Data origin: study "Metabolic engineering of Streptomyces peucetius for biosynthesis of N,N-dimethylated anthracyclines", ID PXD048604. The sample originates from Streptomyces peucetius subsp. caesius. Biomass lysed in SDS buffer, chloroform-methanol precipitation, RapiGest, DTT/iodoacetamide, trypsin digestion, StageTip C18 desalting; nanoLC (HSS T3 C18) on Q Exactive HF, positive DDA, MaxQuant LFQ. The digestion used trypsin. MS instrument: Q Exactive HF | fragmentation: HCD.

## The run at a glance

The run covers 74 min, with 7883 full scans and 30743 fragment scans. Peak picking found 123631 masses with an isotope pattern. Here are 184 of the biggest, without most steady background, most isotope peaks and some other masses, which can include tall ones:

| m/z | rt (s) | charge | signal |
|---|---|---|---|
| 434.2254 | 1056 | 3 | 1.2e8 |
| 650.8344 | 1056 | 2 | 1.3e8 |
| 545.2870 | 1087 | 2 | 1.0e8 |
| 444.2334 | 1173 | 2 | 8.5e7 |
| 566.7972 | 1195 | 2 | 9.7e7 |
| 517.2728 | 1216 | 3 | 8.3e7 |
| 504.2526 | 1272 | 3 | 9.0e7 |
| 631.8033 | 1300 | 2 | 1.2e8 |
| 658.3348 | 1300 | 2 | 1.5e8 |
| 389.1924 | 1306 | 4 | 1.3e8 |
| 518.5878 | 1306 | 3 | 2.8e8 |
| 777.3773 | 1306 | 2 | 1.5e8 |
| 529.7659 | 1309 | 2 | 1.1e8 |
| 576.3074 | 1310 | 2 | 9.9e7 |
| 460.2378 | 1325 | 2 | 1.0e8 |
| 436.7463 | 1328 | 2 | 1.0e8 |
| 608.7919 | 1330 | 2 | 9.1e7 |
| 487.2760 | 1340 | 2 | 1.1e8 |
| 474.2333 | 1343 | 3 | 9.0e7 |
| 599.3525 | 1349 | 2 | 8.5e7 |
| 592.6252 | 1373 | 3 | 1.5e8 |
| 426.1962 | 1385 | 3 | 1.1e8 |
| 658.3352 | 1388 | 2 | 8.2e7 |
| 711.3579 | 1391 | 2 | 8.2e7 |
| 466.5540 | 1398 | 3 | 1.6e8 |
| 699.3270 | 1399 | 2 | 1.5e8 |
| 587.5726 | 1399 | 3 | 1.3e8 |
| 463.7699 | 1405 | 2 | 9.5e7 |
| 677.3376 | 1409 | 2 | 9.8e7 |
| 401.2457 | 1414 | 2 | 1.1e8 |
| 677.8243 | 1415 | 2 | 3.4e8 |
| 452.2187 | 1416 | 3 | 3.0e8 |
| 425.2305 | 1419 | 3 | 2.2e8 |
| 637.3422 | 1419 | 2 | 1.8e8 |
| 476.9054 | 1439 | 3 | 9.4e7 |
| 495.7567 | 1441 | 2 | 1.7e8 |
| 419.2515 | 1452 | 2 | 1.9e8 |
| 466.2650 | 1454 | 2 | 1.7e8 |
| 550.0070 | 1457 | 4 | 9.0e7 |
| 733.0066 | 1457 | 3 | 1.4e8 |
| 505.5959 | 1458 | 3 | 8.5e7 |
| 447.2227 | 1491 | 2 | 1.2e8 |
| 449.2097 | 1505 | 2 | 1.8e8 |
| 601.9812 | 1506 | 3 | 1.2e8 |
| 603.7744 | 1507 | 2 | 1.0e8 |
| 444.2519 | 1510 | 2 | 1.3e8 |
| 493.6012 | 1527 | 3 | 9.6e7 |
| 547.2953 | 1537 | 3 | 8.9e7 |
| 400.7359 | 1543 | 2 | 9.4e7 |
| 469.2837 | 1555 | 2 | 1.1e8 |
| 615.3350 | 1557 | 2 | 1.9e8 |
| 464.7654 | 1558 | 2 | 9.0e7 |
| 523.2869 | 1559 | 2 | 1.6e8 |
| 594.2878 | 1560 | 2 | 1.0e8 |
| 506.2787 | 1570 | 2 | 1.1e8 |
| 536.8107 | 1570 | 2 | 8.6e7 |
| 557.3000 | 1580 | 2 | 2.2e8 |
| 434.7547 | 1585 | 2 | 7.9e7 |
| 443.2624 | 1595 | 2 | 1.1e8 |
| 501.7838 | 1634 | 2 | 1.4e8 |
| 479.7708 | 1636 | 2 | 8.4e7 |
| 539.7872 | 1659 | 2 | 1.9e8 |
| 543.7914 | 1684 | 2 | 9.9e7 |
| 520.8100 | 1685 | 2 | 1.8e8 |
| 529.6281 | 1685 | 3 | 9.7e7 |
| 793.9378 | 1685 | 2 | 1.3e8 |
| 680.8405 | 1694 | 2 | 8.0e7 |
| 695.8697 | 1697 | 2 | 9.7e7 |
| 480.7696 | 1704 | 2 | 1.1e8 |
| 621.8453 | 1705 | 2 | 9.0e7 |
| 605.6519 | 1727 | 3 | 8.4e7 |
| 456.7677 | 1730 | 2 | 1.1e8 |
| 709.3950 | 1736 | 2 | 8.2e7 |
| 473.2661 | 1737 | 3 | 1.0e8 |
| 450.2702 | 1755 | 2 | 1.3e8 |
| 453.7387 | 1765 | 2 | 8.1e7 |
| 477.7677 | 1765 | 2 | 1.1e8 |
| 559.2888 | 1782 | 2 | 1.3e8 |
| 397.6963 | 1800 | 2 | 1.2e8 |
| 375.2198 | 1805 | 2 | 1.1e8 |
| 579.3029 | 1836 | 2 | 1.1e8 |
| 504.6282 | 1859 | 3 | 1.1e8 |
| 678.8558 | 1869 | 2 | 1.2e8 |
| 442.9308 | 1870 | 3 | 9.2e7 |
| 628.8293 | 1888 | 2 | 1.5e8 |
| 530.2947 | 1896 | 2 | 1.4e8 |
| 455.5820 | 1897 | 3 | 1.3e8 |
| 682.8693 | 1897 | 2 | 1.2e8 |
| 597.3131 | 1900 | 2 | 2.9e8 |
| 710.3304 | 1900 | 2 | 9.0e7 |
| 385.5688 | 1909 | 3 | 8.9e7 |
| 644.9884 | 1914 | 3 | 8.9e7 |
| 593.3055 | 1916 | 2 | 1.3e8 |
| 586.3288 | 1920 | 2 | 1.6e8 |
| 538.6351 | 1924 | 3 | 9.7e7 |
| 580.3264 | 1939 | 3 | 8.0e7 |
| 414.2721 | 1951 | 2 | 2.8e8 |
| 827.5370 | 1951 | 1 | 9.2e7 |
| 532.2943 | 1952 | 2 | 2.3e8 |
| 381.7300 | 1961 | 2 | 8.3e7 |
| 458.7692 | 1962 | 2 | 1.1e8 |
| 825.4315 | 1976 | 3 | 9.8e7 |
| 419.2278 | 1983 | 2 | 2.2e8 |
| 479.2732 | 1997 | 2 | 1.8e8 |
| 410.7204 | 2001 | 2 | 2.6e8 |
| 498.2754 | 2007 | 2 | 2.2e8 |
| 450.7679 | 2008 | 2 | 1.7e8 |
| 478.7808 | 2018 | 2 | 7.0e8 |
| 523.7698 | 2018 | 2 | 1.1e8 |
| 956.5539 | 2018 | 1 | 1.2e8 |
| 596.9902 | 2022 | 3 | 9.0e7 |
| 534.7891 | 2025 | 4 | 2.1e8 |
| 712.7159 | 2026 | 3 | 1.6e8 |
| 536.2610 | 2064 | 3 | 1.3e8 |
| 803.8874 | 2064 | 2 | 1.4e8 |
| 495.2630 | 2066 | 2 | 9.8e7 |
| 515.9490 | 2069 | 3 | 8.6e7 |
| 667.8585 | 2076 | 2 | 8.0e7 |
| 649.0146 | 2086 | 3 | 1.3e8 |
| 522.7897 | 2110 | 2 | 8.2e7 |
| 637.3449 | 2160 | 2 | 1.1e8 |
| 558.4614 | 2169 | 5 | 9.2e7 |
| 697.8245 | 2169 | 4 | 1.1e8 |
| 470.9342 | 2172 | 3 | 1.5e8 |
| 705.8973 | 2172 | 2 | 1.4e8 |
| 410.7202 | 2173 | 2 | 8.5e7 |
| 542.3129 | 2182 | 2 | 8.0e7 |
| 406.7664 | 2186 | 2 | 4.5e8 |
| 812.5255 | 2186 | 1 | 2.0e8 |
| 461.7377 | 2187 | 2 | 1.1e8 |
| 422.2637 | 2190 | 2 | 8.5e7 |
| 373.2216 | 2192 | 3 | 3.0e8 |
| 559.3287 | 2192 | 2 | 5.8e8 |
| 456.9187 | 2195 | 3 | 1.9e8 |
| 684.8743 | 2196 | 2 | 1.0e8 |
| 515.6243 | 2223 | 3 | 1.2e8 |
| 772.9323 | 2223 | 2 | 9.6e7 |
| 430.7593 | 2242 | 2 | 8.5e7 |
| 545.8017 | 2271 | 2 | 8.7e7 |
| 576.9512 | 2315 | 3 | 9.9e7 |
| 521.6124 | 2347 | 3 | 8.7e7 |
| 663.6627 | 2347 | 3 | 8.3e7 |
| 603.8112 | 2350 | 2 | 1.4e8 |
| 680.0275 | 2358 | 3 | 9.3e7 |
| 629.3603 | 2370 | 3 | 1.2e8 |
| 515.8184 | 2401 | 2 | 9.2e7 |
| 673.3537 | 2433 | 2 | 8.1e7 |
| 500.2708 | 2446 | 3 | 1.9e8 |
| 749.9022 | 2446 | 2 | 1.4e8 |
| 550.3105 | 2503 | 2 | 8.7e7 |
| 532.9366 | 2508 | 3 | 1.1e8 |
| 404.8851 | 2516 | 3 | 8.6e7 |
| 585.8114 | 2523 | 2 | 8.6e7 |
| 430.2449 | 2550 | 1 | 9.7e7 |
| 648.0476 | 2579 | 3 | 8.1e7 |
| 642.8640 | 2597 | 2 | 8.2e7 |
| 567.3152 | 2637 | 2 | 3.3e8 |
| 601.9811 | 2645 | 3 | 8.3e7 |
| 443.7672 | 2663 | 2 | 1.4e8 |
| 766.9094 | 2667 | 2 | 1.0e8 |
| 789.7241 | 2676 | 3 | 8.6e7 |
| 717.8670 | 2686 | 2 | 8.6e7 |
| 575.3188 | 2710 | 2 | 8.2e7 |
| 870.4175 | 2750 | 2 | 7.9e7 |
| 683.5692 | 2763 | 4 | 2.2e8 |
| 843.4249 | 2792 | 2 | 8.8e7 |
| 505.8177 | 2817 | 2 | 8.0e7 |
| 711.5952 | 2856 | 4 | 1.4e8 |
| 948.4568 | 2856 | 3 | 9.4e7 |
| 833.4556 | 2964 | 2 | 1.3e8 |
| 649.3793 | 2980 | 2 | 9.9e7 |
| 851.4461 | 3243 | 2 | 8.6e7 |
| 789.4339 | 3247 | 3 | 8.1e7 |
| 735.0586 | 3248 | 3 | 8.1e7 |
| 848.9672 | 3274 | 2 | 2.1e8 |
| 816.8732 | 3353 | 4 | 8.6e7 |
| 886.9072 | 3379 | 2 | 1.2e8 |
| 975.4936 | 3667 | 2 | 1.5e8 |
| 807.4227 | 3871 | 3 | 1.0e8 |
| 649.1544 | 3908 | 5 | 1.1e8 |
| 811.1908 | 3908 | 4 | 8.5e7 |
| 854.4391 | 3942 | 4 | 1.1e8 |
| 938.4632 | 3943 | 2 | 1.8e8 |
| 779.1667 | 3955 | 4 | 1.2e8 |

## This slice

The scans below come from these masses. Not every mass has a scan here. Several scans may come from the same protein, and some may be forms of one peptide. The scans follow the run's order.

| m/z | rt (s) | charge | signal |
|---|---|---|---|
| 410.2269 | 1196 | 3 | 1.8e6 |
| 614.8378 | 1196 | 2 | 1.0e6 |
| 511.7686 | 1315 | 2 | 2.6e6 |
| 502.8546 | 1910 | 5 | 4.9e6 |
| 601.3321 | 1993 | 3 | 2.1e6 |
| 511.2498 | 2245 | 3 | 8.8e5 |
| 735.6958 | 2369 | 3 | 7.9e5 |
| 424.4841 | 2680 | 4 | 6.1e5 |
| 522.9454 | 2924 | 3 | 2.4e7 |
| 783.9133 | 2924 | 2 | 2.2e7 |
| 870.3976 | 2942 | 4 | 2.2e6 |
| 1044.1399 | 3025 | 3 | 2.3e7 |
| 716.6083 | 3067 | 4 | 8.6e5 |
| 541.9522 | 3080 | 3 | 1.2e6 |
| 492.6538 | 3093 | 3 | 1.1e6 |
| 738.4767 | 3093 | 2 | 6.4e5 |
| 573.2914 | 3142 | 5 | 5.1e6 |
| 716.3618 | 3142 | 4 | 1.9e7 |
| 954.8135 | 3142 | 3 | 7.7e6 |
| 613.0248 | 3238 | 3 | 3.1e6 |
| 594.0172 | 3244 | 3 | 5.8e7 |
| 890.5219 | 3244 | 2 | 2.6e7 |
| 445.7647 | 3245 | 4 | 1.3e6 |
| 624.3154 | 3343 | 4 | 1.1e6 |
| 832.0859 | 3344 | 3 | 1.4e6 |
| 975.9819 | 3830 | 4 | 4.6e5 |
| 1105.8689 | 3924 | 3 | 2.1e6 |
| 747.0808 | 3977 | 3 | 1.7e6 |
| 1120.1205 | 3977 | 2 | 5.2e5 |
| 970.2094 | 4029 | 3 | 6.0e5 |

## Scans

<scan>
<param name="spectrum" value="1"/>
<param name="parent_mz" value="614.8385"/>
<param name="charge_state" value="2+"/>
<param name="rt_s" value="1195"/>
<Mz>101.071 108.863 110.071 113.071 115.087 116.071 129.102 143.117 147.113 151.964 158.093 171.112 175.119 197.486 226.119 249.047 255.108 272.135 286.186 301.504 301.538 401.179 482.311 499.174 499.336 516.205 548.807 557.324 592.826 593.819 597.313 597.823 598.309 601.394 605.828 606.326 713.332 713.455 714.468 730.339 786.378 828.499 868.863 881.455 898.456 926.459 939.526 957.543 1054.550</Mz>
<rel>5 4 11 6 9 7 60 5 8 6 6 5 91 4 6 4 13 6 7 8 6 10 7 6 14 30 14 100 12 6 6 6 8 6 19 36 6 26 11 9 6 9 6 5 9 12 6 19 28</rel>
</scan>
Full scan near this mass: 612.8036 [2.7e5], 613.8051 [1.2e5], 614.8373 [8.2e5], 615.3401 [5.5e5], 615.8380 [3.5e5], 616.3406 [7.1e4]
Labelled peaks: 175.119: y1+ +R, 499.336: y4+ +PVK, 828.499: y7+ +DLT, 957.543: y8+ +E, 557.324: y9++ +R, 272.135: b2+ +DR, 401.179: b3+ +E, 516.205: b4+ +D, 730.339: b6+ +LT, 926.459: b8+ +PV, 1054.550: b9+ +K, 158.093: y1-NH3+, 286.186: y2-NH3+, 482.311: y4-NH3+, 939.526: y8-H2O+, 548.807: y9-NH3++, 255.108: b2-NH3+, 499.174: b4-NH3+, 605.828: p-H2O++, 606.326: p-NH3++
Candidates, best first:
1. DREDLTPVKR | 0.99

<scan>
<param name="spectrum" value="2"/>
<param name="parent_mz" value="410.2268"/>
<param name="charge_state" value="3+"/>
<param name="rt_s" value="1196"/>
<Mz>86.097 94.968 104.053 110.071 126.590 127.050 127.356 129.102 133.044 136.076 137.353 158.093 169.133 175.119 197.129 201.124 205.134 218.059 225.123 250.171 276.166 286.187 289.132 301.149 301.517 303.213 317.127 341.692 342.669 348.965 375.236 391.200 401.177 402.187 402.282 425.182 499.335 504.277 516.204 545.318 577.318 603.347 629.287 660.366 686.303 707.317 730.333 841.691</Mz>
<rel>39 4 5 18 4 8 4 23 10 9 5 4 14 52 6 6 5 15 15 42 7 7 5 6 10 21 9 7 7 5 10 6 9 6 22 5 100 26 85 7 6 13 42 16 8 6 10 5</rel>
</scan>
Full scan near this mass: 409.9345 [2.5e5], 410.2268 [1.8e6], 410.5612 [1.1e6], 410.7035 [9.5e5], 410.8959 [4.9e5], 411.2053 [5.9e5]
The same neutral mass as scan 1, in a different charge state and at about the same time. The peaks in common include that scan's b3+, b4+, b6+, y1+ and y4+.
Labelled peaks: 175.119: y1+ +R, 303.213: y2+ +K, 402.282: y3+ +V, 499.335: y4+ +P, 250.171: y4++, 401.177: b3+ +DRE, 516.204: b4+ +D, 629.287: b5+ +L, 730.333: b6+ +T, 158.093: y1-NH3+, 286.187: y2-NH3+, 169.133: PV-CO internal, 197.129: PV internal, 86.097: immonium L/I
Candidates, best first:
1. DREDLTPVKR | 0.99

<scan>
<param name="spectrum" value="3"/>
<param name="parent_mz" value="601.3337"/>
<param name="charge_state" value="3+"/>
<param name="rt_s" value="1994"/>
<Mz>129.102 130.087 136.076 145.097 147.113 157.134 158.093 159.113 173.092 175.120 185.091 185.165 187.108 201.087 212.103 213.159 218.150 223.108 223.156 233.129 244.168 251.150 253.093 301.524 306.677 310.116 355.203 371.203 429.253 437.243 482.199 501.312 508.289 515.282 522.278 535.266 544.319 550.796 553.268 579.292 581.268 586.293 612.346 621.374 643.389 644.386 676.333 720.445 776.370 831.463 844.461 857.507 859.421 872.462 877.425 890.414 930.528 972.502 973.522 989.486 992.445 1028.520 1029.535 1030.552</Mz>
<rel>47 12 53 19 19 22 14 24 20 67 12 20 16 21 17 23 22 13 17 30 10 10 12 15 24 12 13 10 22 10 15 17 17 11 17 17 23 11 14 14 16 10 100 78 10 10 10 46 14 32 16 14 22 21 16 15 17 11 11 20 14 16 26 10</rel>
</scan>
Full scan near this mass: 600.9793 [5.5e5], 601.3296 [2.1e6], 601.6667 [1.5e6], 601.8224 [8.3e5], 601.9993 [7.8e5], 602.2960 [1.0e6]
Labelled peaks: no ion series assigned
Candidates, best first: no reliable match

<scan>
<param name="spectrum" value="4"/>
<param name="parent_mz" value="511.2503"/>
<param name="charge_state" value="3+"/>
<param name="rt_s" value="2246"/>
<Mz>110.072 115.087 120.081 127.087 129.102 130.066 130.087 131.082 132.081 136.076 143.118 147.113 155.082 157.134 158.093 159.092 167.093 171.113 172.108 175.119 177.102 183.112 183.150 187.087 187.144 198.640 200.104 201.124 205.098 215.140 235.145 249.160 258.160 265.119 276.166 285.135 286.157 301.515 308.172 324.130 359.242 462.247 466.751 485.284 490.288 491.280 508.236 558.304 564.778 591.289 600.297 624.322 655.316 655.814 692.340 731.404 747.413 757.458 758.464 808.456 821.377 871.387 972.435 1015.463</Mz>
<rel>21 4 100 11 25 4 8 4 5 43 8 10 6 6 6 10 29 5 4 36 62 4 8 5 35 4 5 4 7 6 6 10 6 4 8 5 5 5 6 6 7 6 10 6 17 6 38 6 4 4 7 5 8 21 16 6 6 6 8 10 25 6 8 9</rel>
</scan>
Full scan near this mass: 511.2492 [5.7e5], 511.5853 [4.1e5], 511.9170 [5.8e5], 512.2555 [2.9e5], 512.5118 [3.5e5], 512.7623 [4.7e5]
Labelled peaks: 175.119: y1+ +R, 359.242: y3+ +AL, 692.340: y6+ +SDM, 821.377: y7+ +E, 1015.463: y8+ +H[Carbamidomethyl], 508.236: y8++, 564.778: y9++ +I, 600.297: y10++ +A, 205.098: b2+ +GF, 158.093: y1-NH3+, 591.289: y10-H2O++, 655.316: y11-H2O++, 655.814: y11-NH3++, 187.087: b2-H2O+, 177.102: a2+, 172.108: QA-CO internal, 200.104: QA internal, 308.172: IH[Carbamidomethyl] internal, 324.130: H[Carbamidomethyl]E internal, 110.072: immonium H, 120.081: immonium F
Candidates, best first:
1. GFQAIH[Carbamidomethyl]ESDMALR | 0.90

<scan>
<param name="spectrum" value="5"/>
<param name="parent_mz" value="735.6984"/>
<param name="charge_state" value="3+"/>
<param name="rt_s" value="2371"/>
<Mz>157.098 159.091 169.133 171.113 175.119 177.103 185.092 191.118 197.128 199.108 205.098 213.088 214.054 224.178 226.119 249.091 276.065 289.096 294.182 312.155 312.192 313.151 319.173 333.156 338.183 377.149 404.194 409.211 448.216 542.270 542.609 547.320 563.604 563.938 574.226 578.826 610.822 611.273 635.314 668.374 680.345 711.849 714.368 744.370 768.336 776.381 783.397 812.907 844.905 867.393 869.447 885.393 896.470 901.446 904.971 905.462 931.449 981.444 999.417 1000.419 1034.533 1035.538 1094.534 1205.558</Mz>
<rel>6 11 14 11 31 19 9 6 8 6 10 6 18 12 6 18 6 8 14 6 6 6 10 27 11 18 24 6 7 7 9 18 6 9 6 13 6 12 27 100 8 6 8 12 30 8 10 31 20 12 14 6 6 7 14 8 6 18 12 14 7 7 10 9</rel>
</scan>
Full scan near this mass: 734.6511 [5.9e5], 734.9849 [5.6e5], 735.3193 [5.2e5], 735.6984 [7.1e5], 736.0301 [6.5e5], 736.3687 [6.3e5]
Against scan 4, this peptide measures about 673.34 Da heavier. The peaks in common include scan 4's b2+ and y1+. Shifted by that mass, divided by the ion's charge: that scan's y8++ to 844.905 (y15++ here), y9++ to 901.446 (y16++ here).
Labelled peaks: 175.119: y1+ +R, 547.320: y5+, 610.822: y11++, 711.849: y13++ +SD, 776.381: y14++ +E, 844.905: y15++ +H, 901.446: y16++ +I, 205.098: b2+ +GF, 333.156: b3+ +Q, 404.194: b4+ +A, 578.826: y11-CH4SO++, 812.907: y15-CH4SO++, 869.447: y16-CH4SO++, 177.103: a2+, 714.368: p-CH4SO+++
Candidates, best first:
1. GFQAIHESDM[Oxidation]ALRADLSTAR | 0.90

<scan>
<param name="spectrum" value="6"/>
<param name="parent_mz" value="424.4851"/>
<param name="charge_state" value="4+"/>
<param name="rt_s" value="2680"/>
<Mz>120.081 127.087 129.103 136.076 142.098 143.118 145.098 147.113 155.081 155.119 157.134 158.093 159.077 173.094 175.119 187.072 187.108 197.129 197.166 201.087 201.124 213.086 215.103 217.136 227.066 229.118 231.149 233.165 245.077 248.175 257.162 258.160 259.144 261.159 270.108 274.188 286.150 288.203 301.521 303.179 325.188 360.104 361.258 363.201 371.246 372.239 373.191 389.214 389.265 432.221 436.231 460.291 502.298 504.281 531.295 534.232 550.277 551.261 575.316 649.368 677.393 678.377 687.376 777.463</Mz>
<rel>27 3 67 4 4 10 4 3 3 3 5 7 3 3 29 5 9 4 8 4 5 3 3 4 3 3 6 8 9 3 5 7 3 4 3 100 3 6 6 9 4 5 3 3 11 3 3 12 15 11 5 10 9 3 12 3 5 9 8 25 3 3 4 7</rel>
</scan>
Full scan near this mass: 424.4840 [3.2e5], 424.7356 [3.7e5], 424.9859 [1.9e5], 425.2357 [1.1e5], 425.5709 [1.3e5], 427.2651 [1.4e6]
Labelled peaks: 175.119: y1+ +R, 274.188: y2+ +V, 389.214: y3+ +D, 502.298: y4+ +I, 649.368: y5+ +F, 325.188: y5++, 777.463: y6+ +K, 460.291: b4+, 575.316: b5+ +D, 158.093: y1-NH3+, 257.162: y2-NH3+, 258.160: b2-H2O+, 259.144: b2-NH3+, 371.246: b3-H2O+, 248.175: a2+, 361.258: a3+, 159.077: AD-CO internal, 187.072: AD internal, 187.108: DV-CO internal, 201.124: ID-CO internal, 215.103: DV internal, 227.066: DE-H2O internal, 229.118: ID internal, 233.165: FI-CO internal, 245.077: DE internal, 261.159: FI internal, 360.104: DED internal, 504.281: KFID internal, 120.081: immonium F
Candidates, best first:
1. KFIADEDVKFIDVR | 0.99

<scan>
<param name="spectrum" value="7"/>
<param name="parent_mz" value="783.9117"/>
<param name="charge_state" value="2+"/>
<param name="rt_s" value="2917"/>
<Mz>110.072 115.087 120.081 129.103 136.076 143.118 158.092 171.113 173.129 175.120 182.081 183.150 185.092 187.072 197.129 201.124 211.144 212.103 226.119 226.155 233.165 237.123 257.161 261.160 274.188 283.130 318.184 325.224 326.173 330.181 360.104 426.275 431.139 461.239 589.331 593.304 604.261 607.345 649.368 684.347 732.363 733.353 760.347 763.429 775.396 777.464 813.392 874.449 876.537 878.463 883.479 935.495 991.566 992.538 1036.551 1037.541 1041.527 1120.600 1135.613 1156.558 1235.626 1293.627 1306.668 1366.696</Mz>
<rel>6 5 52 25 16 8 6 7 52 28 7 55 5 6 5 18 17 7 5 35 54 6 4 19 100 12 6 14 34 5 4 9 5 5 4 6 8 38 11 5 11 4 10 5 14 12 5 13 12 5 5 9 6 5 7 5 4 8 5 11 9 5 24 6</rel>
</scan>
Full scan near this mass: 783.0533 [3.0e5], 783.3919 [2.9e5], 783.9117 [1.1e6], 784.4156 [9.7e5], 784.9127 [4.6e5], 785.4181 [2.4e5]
Against scan 6, the neutral mass is about 128.10 Da lighter. The peaks in common include that scan's y1+, y2+, y5+ and y6+.
Labelled peaks: 175.120: y1+ +R, 274.188: y2+ +V, 649.368: y5+ +FID, 777.464: y6+ +K, 876.537: y7+ +V, 991.566: y8+ +D, 1120.600: y9+ +E, 1235.626: y10+ +D, 1306.668: y11+ +A, 261.160: b2+ +FI, 1293.627: b11+, 158.092: y1-NH3+, 257.161: y2-NH3+, 233.165: a2+, 775.396: p-NH3++, 360.104: DED internal, 431.139: ADED internal, 120.081: immonium F
Candidates, best first:
1. FIADEDVKFIDVR | 0.99

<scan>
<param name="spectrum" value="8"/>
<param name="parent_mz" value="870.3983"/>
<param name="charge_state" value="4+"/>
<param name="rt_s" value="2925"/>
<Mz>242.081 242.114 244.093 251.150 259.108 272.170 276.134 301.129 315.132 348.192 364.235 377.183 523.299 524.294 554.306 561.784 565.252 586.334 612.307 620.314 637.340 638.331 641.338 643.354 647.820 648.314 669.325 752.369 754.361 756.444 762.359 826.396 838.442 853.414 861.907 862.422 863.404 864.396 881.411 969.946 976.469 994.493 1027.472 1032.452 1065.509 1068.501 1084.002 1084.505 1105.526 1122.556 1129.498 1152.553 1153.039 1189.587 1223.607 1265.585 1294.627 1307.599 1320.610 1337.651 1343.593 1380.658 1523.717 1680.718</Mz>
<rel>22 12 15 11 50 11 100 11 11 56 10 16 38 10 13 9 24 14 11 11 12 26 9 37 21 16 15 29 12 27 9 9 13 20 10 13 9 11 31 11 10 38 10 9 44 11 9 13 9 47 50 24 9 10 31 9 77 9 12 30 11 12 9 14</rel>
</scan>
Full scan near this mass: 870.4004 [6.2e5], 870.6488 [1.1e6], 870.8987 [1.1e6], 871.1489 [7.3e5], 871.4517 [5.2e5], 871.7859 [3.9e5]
Labelled peaks: 523.299: y4+, 638.331: y5+ +N[Deamidated], 752.369: y6+ +N, 881.411: y7+ +E, 994.493: y8+ +I, 1122.556: y10+ +GA, 561.784: y10++, 1223.607: y11+ +T, 612.307: y11++, 1337.651: y12+ +N, 669.325: y12++, 1523.717: y13+ +W, 762.359: y13++, 826.396: y15++ +GA, 861.907: y16++ +A, 969.946: y18++ +SE, 1027.472: y19++ +D, 1084.002: y20++ +I, 1152.553: y21++ +H, 1307.599: y23++ +FY, 1068.501: y29+++, 276.134: b2+ +FQ, 377.183: b3+ +T, 863.404: y7-H2O+, 864.396: y7-NH3+, 976.469: y8-H2O+, 1105.526: y10-NH3+, 1320.610: y12-NH3+, 853.414: y16-NH3++, 259.108: b2-NH3+, 244.093: NE internal, 251.150: HI internal, 301.129: YH internal, 315.132: ANE internal, 1084.505: y20++ M+1
Candidates, best first:
1. FQTSANESFYHIDSEAGAWNTGAIENN[Deamidated]RGYK | 0.45
2. FQTSANESFYHIDSEAGAWNTGALENN[Deamidated]RGYK | 0.45
3. FQTSANESFYHIDSEAGAWNTGAIEN[Deamidated]NRGYK | 0.10

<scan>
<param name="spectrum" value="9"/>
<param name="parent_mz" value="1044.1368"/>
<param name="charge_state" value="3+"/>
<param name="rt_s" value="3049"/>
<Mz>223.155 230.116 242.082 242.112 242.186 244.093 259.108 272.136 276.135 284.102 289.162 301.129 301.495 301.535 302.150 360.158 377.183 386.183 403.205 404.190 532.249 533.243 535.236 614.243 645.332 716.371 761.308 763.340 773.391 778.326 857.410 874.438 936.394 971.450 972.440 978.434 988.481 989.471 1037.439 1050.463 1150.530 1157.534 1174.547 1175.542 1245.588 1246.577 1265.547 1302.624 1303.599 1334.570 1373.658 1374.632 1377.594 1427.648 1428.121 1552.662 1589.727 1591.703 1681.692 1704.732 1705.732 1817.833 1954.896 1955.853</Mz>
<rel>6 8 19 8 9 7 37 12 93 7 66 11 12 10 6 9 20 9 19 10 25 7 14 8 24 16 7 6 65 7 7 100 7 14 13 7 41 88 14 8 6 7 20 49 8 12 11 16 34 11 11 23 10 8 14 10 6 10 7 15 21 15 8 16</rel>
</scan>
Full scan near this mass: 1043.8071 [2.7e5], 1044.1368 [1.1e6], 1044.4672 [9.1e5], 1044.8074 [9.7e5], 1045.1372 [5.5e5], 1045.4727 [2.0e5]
Labelled peaks: 289.162: y2+ +NR, 403.205: y3+ +N, 532.249: y4+ +E, 645.332: y5+ +I, 716.371: y6+ +A, 773.391: y7+ +G, 874.438: y8+ +T, 988.481: y9+ +N, 1174.547: y10+ +W, 1245.588: y11+ +A, 1302.624: y12+ +G, 1373.658: y13+ +A, 1589.727: y15+ +SE, 1704.732: y16+ +D, 1817.833: y17+ +I, 1954.896: y18+ +H, 1427.648: y26++, 276.135: b2+ +FQ, 377.183: b3+ +T, 778.326: b7+, 1955.853: b18+, 978.434: b18++, 272.136: y2-NH3+, 386.183: y3-NH3+, 857.410: y8-NH3+, 971.450: y9-NH3+, 1157.534: y10-NH3+, 1050.463: y19-H2O++, 259.108: b2-NH3+, 360.158: b3-NH3+, 761.308: b7-NH3+, 244.093: NE internal, 301.129: YH internal, 1175.542: y10+ M+1, 1705.732: y16+ M+1
Candidates, best first:
1. FQTSANESFYHIDSEAGAWNTGAIENNR at M+1 | 0.45
2. FQTSANESFYHIDSEAGAWN[Deamidated]TGAIENNR | 0.20
3. FQTSANESFYHIDSEAGAWN[Deamidated]TGALENNR | 0.20
4. FQTSAN[Deamidated]ESFYHIDSEAGAWNTGAIENNR | 0.05
5. something unlisted | 0.10

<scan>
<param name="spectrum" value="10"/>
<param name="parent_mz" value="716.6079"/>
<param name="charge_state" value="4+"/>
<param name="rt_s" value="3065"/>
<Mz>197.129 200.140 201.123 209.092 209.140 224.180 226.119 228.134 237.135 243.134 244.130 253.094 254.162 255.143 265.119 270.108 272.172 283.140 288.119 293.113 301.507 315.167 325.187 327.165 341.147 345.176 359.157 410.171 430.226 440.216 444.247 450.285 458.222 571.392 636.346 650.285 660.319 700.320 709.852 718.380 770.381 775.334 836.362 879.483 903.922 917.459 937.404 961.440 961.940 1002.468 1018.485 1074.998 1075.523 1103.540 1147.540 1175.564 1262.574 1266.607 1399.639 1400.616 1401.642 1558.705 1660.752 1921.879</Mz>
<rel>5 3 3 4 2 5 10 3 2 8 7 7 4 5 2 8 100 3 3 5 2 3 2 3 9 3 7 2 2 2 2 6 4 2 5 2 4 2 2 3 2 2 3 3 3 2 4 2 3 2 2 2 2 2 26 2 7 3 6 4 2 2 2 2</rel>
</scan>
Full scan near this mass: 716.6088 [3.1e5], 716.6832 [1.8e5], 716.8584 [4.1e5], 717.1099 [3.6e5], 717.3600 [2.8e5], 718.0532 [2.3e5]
Labelled peaks: 272.172: y2+ +PR, 709.852: y12++, 244.130: b2+ +DK, 345.176: b3+ +T, 444.247: b4+ +V, 254.162: y2-H2O+, 255.143: y2-NH3+, 226.119: b2-H2O+, 327.165: b3-H2O+, 270.108: TGE-H2O internal, 288.119: TGE internal, 315.167: TVN internal, 410.171: N[Deamidated]FF internal
Candidates, best first:
1. DKTVNIN[Deamidated]FFIHDPITGEQYSRDPR | 0.25
2. DKTVN[Deamidated]INFFIHDPITGEQYSRDPR | 0.25
3. something unlisted | 0.50

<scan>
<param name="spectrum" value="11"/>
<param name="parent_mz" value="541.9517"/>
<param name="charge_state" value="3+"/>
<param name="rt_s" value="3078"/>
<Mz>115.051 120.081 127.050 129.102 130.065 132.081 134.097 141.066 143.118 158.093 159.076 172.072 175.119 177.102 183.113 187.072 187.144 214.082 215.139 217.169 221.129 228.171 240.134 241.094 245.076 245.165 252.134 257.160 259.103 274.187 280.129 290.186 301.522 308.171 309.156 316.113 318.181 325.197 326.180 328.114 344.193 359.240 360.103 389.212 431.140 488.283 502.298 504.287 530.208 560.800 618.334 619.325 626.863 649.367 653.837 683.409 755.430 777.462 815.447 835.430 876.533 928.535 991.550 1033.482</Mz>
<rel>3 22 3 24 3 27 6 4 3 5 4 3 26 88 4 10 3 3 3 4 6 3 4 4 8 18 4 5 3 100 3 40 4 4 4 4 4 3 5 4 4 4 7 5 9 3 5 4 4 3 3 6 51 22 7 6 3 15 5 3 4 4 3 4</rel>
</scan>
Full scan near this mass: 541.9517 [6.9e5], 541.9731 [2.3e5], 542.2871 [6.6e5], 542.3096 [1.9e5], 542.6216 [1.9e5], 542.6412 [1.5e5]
Compared with scan 7, this peptide measures about 57.02 Da heavier. Recurring here: scan 7's y1+, y2+, y5+, y6+, y7+ and y8+. Moved by the same mass: that scan's b2+ to 318.181.
Labelled peaks: 175.119: y1+ +R, 274.187: y2+ +V, 502.298: y4+ +ID, 649.367: y5+ +F, 777.462: y6+ +K, 876.533: y7+ +V, 991.550: y8+ +D, 560.800: y9++ +E, 653.837: y11++ +AD, 318.181: b2+ +[Carbamidomethyl]-FI, 158.093: y1-NH3+, 257.160: y2-NH3+, 177.102: a1+, 290.186: a2+, 159.076: AD-CO internal, 187.072: AD internal, 228.171: VK internal, 245.076: DE internal, 316.113: ADE internal, 360.103: DED internal, 431.140: ADED internal, 120.081: immonium F
Candidates, best first:
1. [Carbamidomethyl]-FIADEDVKFIDVR | 0.70
2. something unlisted | 0.30

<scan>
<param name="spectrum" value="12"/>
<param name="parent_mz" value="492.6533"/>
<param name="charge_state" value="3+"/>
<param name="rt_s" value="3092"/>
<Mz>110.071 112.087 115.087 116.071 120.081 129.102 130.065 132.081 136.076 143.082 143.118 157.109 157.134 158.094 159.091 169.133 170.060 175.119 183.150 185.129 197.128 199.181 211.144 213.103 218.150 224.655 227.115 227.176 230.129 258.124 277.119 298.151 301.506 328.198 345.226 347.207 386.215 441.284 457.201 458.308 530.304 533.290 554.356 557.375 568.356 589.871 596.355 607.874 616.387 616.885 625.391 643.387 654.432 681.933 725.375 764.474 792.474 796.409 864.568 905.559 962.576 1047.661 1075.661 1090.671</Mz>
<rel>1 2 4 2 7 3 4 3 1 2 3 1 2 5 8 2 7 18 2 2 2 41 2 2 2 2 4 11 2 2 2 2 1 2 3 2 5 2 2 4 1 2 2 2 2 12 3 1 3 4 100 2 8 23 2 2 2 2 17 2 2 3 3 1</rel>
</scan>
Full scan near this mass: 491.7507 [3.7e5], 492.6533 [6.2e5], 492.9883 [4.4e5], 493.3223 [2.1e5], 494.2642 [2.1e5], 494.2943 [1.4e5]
Labelled peaks: 175.119: y1+ +R, 345.226: y3+ +GL, 458.308: y4+ +L, 557.375: y5+ +V, 654.432: y6+ +P, 864.568: y8+ +PL, 554.356: y10++ +SR, 589.871: y11++ +A, 625.391: y12++ +A, 681.933: y13++ +L, 227.176: b2+ +LL, 157.109: y1-H2O+, 158.094: y1-NH3+, 328.198: y3-NH3+, 441.284: y4-NH3+, 1090.671: y10-NH3+, 616.387: y12-H2O++, 616.885: y12-NH3++, 199.181: a2+, 115.087: AA-CO internal, 143.082: AA internal, 157.134: LA-CO internal, 169.133: PV-CO internal, 183.150: PL-CO internal, 185.129: LA internal, 197.128: PV internal, 211.144: PL internal, 386.215: AASR internal, 112.087: immonium R-NH3
Candidates, best first:
1. LLAASRPLPVLGLR | 0.99

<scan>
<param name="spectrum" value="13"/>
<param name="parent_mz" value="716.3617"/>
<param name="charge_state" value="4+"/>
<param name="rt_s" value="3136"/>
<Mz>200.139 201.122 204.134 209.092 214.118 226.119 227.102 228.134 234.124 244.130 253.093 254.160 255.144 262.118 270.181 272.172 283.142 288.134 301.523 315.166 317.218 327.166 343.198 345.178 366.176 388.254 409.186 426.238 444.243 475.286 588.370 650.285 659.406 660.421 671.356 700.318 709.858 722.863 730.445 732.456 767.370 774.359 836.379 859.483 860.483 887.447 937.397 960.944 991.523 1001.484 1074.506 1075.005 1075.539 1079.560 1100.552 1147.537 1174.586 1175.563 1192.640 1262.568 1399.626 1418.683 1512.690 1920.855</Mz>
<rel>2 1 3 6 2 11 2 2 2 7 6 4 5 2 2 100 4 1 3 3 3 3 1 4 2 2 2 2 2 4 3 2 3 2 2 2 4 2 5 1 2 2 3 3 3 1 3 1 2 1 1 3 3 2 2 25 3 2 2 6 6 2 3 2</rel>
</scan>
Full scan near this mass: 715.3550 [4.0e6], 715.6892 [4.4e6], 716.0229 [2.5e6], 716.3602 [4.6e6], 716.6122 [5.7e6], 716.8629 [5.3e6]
Labelled peaks: 272.172: y2+ +PR, 709.858: y12++, 767.370: y13++ +D, 244.130: b2+ +DK, 345.178: b3+ +T, 444.243: b4+ +V, 1079.560: b9+, 1192.640: b10+ +I, 722.863: b12++ +HD, 254.160: y2-H2O+, 255.144: y2-NH3+, 226.119: b2-H2O+, 227.102: b2-NH3+, 327.166: b3-H2O+, 426.238: b4-H2O+, 200.139: NI-CO internal, 201.122: TV internal, 214.118: VN internal, 228.134: NI internal, 234.124: NF-CO internal, 253.093: HD internal, 262.118: NF internal, 315.166: TVN internal, 366.176: IHD internal, 409.186: NFF internal
Candidates, best first:
1. DKTVNINFFIHDPITGEQYSRDPR | 0.90

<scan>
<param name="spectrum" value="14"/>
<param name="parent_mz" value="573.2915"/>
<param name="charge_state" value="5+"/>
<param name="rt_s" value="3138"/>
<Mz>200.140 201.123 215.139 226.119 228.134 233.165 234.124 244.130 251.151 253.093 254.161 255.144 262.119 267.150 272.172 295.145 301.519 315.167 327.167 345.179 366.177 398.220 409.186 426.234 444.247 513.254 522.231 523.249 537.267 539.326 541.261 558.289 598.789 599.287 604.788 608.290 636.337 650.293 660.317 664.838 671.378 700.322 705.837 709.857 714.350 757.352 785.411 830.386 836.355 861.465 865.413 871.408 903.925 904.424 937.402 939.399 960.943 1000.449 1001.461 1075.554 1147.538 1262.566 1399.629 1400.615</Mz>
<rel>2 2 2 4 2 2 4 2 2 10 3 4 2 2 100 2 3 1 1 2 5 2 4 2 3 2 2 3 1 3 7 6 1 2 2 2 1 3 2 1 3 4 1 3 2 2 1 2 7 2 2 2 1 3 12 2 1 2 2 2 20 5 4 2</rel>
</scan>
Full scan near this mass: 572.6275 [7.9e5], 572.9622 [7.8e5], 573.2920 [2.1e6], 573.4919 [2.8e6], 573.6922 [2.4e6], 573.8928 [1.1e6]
The same neutral mass as scan 13, in a different charge state and at about the same time. Shared peaks include that scan's b2+, b3+, b4+, y2+ and y12++.
Labelled peaks: 272.172: y2+ +PR, 604.788: y10++, 709.857: y12++ +PI, 244.130: b2+ +DK, 345.179: b3+ +T, 444.247: b4+ +V, 558.289: b5+ +N, 671.378: b6+ +I, 785.411: b7+ +N, 254.161: y2-H2O+, 255.144: y2-NH3+, 904.424: y7-NH3+, 226.119: b2-H2O+, 327.167: b3-H2O+, 426.234: b4-H2O+, 541.261: b5-NH3+, 714.350: b12-NH3++, 200.140: NI-CO internal, 201.123: TV internal, 215.139: IT internal, 228.134: NI internal, 234.124: NF-CO internal, 251.151: IH internal, 253.093: HD internal, 262.119: NF internal, 267.150: FF-CO internal, 295.145: FF internal, 315.167: TVN internal, 366.177: IHD internal, 398.220: FIH internal, 409.186: NFF internal, 522.231: YSRD internal
Candidates, best first:
1. DKTVNINFFIHDPITGEQYSRDPR | 0.90

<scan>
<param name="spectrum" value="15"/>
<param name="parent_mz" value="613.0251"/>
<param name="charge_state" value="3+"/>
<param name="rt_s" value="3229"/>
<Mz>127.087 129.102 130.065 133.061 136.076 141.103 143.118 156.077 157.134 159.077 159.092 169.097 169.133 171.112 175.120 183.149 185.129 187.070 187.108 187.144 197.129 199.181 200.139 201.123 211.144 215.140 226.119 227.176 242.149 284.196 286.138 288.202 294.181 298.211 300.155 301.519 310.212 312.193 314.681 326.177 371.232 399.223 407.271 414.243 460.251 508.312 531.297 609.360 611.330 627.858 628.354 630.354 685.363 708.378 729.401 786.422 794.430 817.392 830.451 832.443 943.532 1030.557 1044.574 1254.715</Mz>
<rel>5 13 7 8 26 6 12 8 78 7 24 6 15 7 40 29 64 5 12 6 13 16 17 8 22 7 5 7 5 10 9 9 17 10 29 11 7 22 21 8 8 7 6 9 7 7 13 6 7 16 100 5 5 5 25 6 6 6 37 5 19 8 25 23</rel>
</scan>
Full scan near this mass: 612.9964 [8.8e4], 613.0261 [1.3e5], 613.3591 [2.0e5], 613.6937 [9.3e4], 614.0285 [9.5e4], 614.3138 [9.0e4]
Labelled peaks: 175.120: y1+ +R, 531.297: y5+, 628.354: y6+ +P, 314.681: y6++, 729.401: y7+ +T, 830.451: y8+ +T, 943.532: y9+ +L, 1044.574: y10+ +T, 1254.715: y12+ +PL, 627.858: y12++, 185.129: b2+ +AL, 298.211: b3+ +L, 611.330: y6-NH3+, 157.134: a2+, 159.077: AD-CO internal, 169.133: VP-CO internal, 183.149: PL-CO internal, 187.070: AD internal, 187.144: LT-CO internal, 197.129: VP internal, 199.181: LL-CO internal, 211.144: PL internal, 215.140: LT internal, 227.176: LL internal, 286.138: ADV internal, 294.181: PLT-H2O internal, 300.155: LAD internal, 310.212: VPL internal, 312.193: PLT internal, 399.223: LADV internal
Candidates, best first:
1. ALLADVPLTLTTPGGGK[Carbamidomethyl]R | 0.70
2. something unlisted | 0.30

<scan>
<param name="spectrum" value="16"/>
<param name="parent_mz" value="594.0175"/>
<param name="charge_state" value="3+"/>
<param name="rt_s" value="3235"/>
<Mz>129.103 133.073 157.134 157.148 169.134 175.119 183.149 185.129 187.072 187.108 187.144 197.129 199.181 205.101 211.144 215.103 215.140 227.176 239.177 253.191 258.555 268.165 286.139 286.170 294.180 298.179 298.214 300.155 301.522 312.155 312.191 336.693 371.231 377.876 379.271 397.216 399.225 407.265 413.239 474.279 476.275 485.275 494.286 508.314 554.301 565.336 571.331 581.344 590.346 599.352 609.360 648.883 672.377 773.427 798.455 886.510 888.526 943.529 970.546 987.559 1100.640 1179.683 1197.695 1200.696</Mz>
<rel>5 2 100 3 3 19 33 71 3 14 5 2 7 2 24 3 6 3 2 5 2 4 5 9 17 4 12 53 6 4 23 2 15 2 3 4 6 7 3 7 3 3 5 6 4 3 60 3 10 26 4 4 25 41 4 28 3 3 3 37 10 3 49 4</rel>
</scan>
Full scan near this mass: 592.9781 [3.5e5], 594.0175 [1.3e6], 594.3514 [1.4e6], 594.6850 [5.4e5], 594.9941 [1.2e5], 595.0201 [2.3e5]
Labelled peaks: 175.119: y1+ +R, 474.279: y5+, 571.331: y6+ +P, 286.170: y6++, 672.377: y7+ +T, 336.693: y7++, 773.427: y8+ +T, 886.510: y9+ +L, 987.559: y10+ +T, 494.286: y10++, 1100.640: y11+ +L, 1197.695: y12+ +P, 599.352: y12++, 648.883: y13++ +V, 798.455: y16++ +LAD, 185.129: b2+ +AL, 298.214: b3+ +L, 554.301: y6-NH3+, 485.275: y10-H2O++, 1179.683: y12-H2O+, 590.346: y12-H2O++, 565.336: b6-H2O+, 157.134: a2+, 169.134: VP-CO internal, 183.149: PL-CO internal, 187.072: AD internal, 187.108: DV-CO internal, 187.144: LT-CO internal, 197.129: VP internal, 199.181: LL-CO internal, 211.144: PL internal, 215.103: DV internal, 215.140: LT internal, 227.176: LL internal, 286.139: ADV internal, 294.180: PLT-H2O internal, 300.155: LAD internal, 312.155: DVP internal, 312.191: PLT internal, 399.225: LADV internal, 413.239: LLAD internal
Candidates, best first:
1. ALLADVPLTLTTPGGGKR | 0.99

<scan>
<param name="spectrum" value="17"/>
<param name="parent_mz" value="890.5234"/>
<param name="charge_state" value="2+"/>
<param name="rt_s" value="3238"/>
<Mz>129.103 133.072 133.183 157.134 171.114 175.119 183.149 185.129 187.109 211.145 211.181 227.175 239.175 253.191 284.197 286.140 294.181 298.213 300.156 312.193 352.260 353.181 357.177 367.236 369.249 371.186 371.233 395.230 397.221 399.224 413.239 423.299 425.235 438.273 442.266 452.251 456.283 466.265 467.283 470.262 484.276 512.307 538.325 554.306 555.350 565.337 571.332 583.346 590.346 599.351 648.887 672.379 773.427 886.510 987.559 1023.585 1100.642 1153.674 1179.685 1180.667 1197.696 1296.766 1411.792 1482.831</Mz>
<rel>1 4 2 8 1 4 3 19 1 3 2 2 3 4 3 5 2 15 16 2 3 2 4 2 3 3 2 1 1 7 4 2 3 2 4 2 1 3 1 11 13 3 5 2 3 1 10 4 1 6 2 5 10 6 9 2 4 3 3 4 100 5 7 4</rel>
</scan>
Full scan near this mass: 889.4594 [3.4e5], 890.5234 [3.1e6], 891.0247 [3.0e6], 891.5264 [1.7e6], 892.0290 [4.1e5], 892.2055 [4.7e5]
The same neutral mass as scan 16, at another charge and at about the same time. Recurring here: scan 16's y7+, y8+, y9+, y10+, y11+, y12+, y12++ and y13++.
Labelled peaks: 175.119: y1+ +R, 571.332: y6+, 672.379: y7+ +T, 773.427: y8+ +T, 886.510: y9+ +L, 987.559: y10+ +T, 1100.642: y11+ +L, 1197.696: y12+ +P, 599.351: y12++, 1296.766: y13+ +V, 648.887: y13++, 1411.792: y14+ +D, 1482.831: y15+ +A, 185.129: b2+ +AL, 298.213: b3+ +L, 369.249: b4+ +A, 484.276: b5+ +D, 583.346: b6+ +V, 554.306: y6-NH3+, 1179.685: y12-H2O+, 1180.667: y12-NH3+, 590.346: y12-H2O++, 466.265: b5-H2O+, 565.337: b6-H2O+, 157.134: a2+, 456.283: a5+, 555.350: a6+, 183.149: PL-CO internal, 211.145: PL internal, 227.175: LL internal, 286.140: ADV internal, 294.181: PLT-H2O internal, 300.156: LAD internal, 312.193: PLT internal, 357.177: TTPG internal, 397.221: PGGGK internal, 399.224: LADV internal, 413.239: LLAD internal
Candidates, best first:
1. ALLADVPLTLTTPGGGKR | 0.99

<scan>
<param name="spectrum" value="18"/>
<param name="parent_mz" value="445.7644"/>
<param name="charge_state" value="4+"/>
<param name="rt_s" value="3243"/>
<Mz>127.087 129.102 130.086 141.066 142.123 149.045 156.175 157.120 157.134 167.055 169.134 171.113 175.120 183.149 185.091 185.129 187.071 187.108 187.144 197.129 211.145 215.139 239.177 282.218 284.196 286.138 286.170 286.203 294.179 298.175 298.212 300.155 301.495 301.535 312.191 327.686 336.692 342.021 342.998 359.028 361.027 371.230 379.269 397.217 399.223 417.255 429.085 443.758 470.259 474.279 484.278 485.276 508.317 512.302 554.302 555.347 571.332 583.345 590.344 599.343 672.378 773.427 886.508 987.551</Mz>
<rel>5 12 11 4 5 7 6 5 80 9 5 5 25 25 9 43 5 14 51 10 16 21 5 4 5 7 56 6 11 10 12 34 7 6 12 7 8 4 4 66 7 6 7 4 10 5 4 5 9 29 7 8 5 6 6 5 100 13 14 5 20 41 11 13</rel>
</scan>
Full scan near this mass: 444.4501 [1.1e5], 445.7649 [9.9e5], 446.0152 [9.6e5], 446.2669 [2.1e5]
The same neutral mass as scan 16, at another charge and at about the same time. Shared peaks include scan 16's y6+, y6++, y7+, y7++, y8+, y9+, y10+ and y12++.
Labelled peaks: 175.120: y1+ +R, 417.255: y4+ +GGK, 474.279: y5+ +G, 571.332: y6+ +P, 286.170: y6++, 672.378: y7+ +T, 336.692: y7++, 773.427: y8+ +T, 886.508: y9+ +L, 443.758: y9++, 987.551: y10+ +T, 599.343: y12++ +PL, 185.129: b2+ +AL, 298.212: b3+ +L, 484.278: b5+ +AD, 583.345: b6+ +V, 554.302: y6-NH3+, 327.686: y7-H2O++, 485.276: y10-H2O++, 590.344: y12-H2O++, 157.134: a2+, 555.347: a6+, 169.134: VP-CO internal, 183.149: PL-CO internal, 187.071: AD internal, 187.144: LT-CO internal, 197.129: VP internal, 211.145: PL internal, 215.139: LT internal, 286.138: ADV internal, 294.179: PLT-H2O internal, 300.155: LAD internal, 312.191: PLT internal, 397.217: PGGGK internal, 399.223: LADV internal
Candidates, best first:
1. ALLADVPLTLTTPGGGKR | 0.99

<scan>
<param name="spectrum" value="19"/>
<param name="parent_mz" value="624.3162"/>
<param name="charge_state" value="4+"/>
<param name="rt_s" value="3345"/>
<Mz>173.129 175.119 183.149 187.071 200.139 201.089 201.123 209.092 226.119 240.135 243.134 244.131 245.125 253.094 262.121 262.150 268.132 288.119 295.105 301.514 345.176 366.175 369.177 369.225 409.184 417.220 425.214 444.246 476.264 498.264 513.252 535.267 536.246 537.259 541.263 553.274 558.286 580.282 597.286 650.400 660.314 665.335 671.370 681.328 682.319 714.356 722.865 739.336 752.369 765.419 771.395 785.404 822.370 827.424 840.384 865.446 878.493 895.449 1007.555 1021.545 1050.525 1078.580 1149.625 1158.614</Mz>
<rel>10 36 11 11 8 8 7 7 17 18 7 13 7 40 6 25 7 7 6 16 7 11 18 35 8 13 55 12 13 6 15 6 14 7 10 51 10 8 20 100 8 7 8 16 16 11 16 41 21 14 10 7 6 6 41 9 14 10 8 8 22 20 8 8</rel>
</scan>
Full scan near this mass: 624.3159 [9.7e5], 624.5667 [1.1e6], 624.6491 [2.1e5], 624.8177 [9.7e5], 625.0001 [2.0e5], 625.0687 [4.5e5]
Compared with scan 13, the neutral mass is about 368.18 Da lighter. Recurring here: scan 13's b2+, b3+, b4+ and b12++.
Labelled peaks: 175.119: y1+ +R, 262.150: y2+ +S, 425.214: y3+ +Y, 553.274: y4+ +Q, 682.319: y5+ +E, 739.336: y6+ +G, 840.384: y7+ +T, 1050.525: y9+ +PI, 244.131: b2+ +DK, 345.176: b3+ +T, 444.246: b4+ +V, 558.286: b5+ +N, 671.370: b6+ +I, 785.404: b7+ +N, 722.865: b12++, 771.395: b13++ +P, 245.125: y2-NH3+, 535.267: y4-H2O+, 536.246: y4-NH3+, 268.132: y4-H2O++, 822.370: y7-H2O+, 226.119: b2-H2O+, 541.263: b5-NH3+, 714.356: b12-NH3++, 173.129: TV-CO internal, 187.071: GE internal, 201.123: TV internal, 253.094: HD internal, 288.119: TGE internal, 366.175: IHD internal, 409.184: NFF internal
Candidates, best first:
1. DKTVNINFFIHDPITGEQYSR | 0.99

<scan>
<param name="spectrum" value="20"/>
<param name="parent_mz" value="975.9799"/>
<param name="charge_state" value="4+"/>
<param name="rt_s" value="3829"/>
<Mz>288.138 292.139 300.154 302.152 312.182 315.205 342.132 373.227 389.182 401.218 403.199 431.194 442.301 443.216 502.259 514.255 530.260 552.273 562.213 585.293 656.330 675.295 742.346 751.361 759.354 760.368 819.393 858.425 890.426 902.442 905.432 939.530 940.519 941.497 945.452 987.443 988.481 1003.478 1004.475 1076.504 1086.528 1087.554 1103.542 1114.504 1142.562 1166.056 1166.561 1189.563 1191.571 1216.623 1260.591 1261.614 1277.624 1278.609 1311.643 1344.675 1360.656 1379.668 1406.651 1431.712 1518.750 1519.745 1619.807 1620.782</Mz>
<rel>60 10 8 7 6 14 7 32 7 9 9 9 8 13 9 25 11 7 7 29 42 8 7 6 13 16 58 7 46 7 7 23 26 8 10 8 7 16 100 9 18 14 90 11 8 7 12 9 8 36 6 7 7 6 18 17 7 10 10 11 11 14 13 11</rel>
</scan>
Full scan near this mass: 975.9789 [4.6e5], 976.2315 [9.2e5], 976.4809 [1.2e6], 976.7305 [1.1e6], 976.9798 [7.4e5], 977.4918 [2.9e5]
Labelled peaks: 312.182: y2+ +HR, 443.216: y3+ +M, 514.255: y4+ +A, 585.293: y5+ +A, 656.330: y6+ +A, 819.393: y7+ +Y, 890.426: y8+ +A, 1004.475: y9+ +N, 1103.542: y10+ +V, 552.273: y10++, 1216.623: y11+ +I, 1344.675: y12+ +Q, 1431.712: y13+ +S, 1518.750: y14+ +S, 1619.807: y15+ +T, 1166.056: y22++, 1311.643: y25++ +PGH, 288.138: b3+ +VMG, 401.218: b4+ +I, 530.260: b5+ +E, 760.368: b7+ +TE, 987.443: y9-NH3+, 1086.528: y10-NH3+, 751.361: y14-NH3++, 858.425: y16-NH3++, 742.346: b7-H2O+, 1261.614: b12-H2O+, 1076.504: b21-NH3++, 373.227: a4+, 292.139: PGH internal, 300.154: GIE internal, 302.152: MGI internal, 431.194: MGIE internal, 1166.561: y22++ M+1, 1519.745: y14+ M+1
Candidates, best first:
1. VMGIETEYGISVPGHPNANAMLTSSQIVNAYAAAMHR | 0.99

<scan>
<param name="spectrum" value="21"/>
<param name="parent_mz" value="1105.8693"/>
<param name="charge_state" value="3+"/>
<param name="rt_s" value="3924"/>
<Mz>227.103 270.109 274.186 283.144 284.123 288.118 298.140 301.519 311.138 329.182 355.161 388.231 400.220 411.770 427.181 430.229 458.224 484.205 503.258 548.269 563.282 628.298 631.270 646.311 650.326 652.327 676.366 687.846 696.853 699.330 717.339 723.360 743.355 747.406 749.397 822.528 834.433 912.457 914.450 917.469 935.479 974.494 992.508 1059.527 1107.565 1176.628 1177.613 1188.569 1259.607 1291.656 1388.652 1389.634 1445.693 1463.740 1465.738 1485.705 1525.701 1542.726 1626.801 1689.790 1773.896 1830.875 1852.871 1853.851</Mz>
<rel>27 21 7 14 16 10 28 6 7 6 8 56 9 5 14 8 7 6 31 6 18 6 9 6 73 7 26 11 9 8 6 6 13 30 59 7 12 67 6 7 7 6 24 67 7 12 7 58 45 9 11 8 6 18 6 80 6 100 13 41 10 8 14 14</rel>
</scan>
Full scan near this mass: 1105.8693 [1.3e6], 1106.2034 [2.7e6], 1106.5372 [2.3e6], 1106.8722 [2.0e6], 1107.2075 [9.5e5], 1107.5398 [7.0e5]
Labelled peaks: 274.186: y2+ +VR, 388.231: y3+ +N, 503.258: y4+ +D, 650.326: y5+ +F, 749.397: y6+ +V, 912.457: y7+ +Y, 1059.527: y8+ +F, 1188.569: y9+ +E, 1259.607: y10+ +A, 1388.652: y11+ +E, 1485.705: y12+ +P, 743.355: y12++, 1542.726: y13+ +G, 1689.790: y14+ +F, 1852.871: y15+ +Y, 329.182: b3+ +KAE, 400.220: b4+ +A, 563.282: b5+ +Y, 676.366: b6+ +L, 747.406: b7+ +A, 834.433: b8+ +S, 935.479: b9+ +T, 992.508: b10+ +G, 1176.628: b12+ +IA, 1291.656: b13+ +D, 696.853: b14++ +T, 1463.740: b15+ +A, 1626.801: b16+ +Y, 1525.701: y13-NH3+, 917.469: b9-H2O+, 974.494: b10-H2O+, 687.846: b14-H2O++, 227.103: PE internal, 270.109: ADT-H2O internal, 283.144: YF-CO internal, 284.123: GPE internal, 288.118: ADT internal, 298.140: PEA internal, 311.138: YF internal, 355.161: GPEA internal, 427.181: PEAE internal
Candidates, best first:
1. KAEAYLASTGIADTAYFGPEAEFYVFDNVR | 0.99

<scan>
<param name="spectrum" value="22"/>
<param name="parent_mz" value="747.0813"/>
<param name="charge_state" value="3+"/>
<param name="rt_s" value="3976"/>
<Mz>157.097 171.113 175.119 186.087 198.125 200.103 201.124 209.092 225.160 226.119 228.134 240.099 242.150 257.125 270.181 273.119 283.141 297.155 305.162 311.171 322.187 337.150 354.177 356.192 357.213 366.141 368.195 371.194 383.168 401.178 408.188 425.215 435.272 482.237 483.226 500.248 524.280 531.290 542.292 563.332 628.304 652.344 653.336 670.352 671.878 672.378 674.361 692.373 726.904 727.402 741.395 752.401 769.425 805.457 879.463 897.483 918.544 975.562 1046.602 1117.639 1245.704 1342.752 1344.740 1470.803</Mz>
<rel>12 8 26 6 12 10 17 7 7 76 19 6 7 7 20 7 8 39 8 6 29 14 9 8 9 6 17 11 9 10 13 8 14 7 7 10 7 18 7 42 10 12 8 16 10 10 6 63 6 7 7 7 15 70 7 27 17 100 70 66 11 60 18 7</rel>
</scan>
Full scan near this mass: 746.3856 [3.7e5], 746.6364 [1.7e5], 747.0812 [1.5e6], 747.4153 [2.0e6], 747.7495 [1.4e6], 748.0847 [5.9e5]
Labelled peaks: 175.119: y1+ +R, 322.187: y2+ +F, 435.272: y3+ +I, 563.332: y4+ +Q, 692.373: y5+ +E, 805.457: y6+ +L, 918.544: y7+ +L, 975.562: y8+ +G, 1046.602: y9+ +A, 1117.639: y10+ +A, 1245.704: y11+ +Q, 1342.752: y12+ +P, 671.878: y12++, 1470.803: y13+ +Q, 157.097: b2+ +GV, 270.181: b3+ +I, 357.213: b4+ +S, 542.292: b6+ +GQ, 670.352: b8+ +GA, 769.425: b9+ +V, 897.483: b10+ +Q, 305.162: y2-NH3+, 674.361: y5-H2O+, 726.904: y13-H2O++, 727.402: y13-NH3++, 524.280: b6-H2O+, 652.344: b8-H2O+, 752.401: b9-NH3+, 879.463: b10-H2O+, 741.395: p-NH3+++, 171.113: AV internal, 186.087: GQ internal, 198.125: QP-CO internal, 200.103: QA internal, 201.124: IS internal, 226.119: QP internal, 228.134: VQ internal, 242.150: QI internal, 257.125: QGA internal, 273.119: SGQ internal, 297.155: PQA internal, 354.177: QPQ internal, 356.192: QGAV internal, 368.195: PQAA internal, 371.194: LEQ internal, 425.215: QPQA internal, 672.378: y12++ M+1
Candidates, best first:
1. GVISGQGAVQPQAAGLLEQIFR | 0.99

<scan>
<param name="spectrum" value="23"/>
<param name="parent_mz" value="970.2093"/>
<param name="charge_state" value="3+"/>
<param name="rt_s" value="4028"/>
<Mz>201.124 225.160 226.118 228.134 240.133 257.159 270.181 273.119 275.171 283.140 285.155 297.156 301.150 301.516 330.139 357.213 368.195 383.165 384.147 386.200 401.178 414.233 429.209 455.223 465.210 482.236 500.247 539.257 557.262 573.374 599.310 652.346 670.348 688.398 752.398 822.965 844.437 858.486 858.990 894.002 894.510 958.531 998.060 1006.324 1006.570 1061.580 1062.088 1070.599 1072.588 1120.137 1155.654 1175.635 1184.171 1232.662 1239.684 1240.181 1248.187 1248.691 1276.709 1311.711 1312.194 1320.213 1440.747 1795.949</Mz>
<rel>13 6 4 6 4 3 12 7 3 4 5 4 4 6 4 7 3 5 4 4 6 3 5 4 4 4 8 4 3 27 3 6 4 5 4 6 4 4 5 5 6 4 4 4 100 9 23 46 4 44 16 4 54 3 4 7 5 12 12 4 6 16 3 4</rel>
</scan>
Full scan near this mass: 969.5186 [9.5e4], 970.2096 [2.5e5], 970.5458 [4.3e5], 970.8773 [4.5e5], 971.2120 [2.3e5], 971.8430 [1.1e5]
Against scan 22, the neutral mass is about 669.38 Da heavier. The peaks in common include that scan's b3+, b4+ and b8+. Shifted by that mass, divided by the ion's charge: that scan's y12++ to 1006.570 (y18++ here).
Labelled peaks: 573.374: y5+, 688.398: y6+ +D, 822.965: y14++, 858.486: y15++ +A, 894.002: y16++ +A, 1006.570: y18++ +PQ, 1070.599: y19++ +Q, 1120.137: y20++ +V, 1155.654: y21++ +A, 1184.171: y22++ +G, 1248.187: y23++ +Q, 1276.709: y24++ +G, 1320.213: y25++ +S, 270.181: b3+ +GVI, 357.213: b4+ +S, 414.233: b5+ +G, 599.310: b7+ +QG, 670.348: b8+ +A, 257.159: y2-NH3+, 998.060: y18-NH3++, 1061.580: y19-H2O++, 1062.088: y19-NH3++, 1239.684: y23-NH3++, 1311.711: y25-NH3++, 652.346: b8-H2O+, 752.398: b9-NH3+, 1175.635: b13-H2O+, 201.124: IS internal, 226.118: QP internal, 228.134: VQ internal, 273.119: SGQ internal, 297.156: PQA internal, 330.139: SGQG internal, 368.195: PQAA internal, 386.200: ISGQ internal, 858.990: y15++ M+1, 894.510: y16++ M+1, 1240.181: y23-NH3++ M+1, 1248.691: y23++ M+1
Candidates, best first:
1. GVISGQGAVQPQAAGLLEQIFRDTVVVR | 0.90

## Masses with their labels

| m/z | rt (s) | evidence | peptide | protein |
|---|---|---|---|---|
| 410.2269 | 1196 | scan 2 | DREDLTPVKR | - |
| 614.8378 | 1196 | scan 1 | DREDLTPVKR | - |
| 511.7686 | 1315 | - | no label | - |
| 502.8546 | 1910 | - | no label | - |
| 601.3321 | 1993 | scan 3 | no label | - |
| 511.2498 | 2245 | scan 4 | GFQAIH[Carbamidomethyl]ESDMALR | glnA |
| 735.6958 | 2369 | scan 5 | GFQAIHESDM[Oxidation]ALRADLSTAR | glnA |
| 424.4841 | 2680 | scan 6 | KFIADEDVKFIDVR | glnA |
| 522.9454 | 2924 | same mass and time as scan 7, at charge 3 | FIADEDVKFIDVR | glnA |
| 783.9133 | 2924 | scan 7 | FIADEDVKFIDVR | glnA |
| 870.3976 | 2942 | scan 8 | FQTSANESFYHIDSEAGAWNTGAIENN[Deamidated]RGYK (site uncertain) | glnA |
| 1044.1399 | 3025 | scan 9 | FQTSANESFYHIDSEAGAWNTGAIENNR at M+1 (modification uncertain) | glnA |
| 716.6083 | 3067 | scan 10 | DKTVNIN[Deamidated]FFIHDPITGEQYSRDPR (only a guess) | glnA, if the peptide is right |
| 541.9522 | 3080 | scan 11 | [Carbamidomethyl]-FIADEDVKFIDVR (uncertain) | glnA, if the peptide is right |
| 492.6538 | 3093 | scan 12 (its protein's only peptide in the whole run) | LLAASRPLPVLGLR | MurR/RpiR family transcriptional regulator (A0ABY6I693) (rests on one peptide) |
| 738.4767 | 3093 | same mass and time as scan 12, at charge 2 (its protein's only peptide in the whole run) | LLAASRPLPVLGLR | MurR/RpiR family transcriptional regulator (A0ABY6I693) (rests on one peptide) |
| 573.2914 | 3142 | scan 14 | DKTVNINFFIHDPITGEQYSRDPR | glnA |
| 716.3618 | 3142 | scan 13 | DKTVNINFFIHDPITGEQYSRDPR | glnA |
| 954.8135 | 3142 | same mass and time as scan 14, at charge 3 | DKTVNINFFIHDPITGEQYSRDPR | glnA |
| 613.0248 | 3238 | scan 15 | ALLADVPLTLTTPGGGK[Carbamidomethyl]R (uncertain) | - |
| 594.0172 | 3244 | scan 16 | ALLADVPLTLTTPGGGKR | - |
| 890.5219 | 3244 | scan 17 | ALLADVPLTLTTPGGGKR | - |
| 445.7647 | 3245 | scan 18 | ALLADVPLTLTTPGGGKR | - |
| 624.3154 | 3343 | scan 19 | DKTVNINFFIHDPITGEQYSR | glnA |
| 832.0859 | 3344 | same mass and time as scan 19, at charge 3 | DKTVNINFFIHDPITGEQYSR | glnA |
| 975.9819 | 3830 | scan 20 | VMGIETEYGISVPGHPNANAMLTSSQIVNAYAAAMHR | - |
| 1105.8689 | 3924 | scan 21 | KAEAYLASTGIADTAYFGPEAEFYVFDNVR | glnA |
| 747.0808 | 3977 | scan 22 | GVISGQGAVQPQAAGLLEQIFR | DUF3710 domain-containing protein (A0ABY6IG91) |
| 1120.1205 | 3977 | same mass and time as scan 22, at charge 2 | GVISGQGAVQPQAAGLLEQIFR | DUF3710 domain-containing protein (A0ABY6IG91) |
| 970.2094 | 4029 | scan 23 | GVISGQGAVQPQAAGLLEQIFRDTVVVR | DUF3710 domain-containing protein (A0ABY6IG91) |

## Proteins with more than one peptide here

- Scans 4, 5, 6, 7, 8, 9, 13, 14, 19 and 21: 9 peptides of Glutamine synthetase (glnA, A0ABY6I4A8). These scans cover residues 10-23, 56-75, 82-105 and 110-170 of its 469 residues. Scans 10 and 11 may belong here too.
- Scans 22 and 23: 2 peptides of DUF3710 domain-containing protein (OGH68_28015, A0ABY6IG91). These scans cover residues 175-202 of its 255 residues.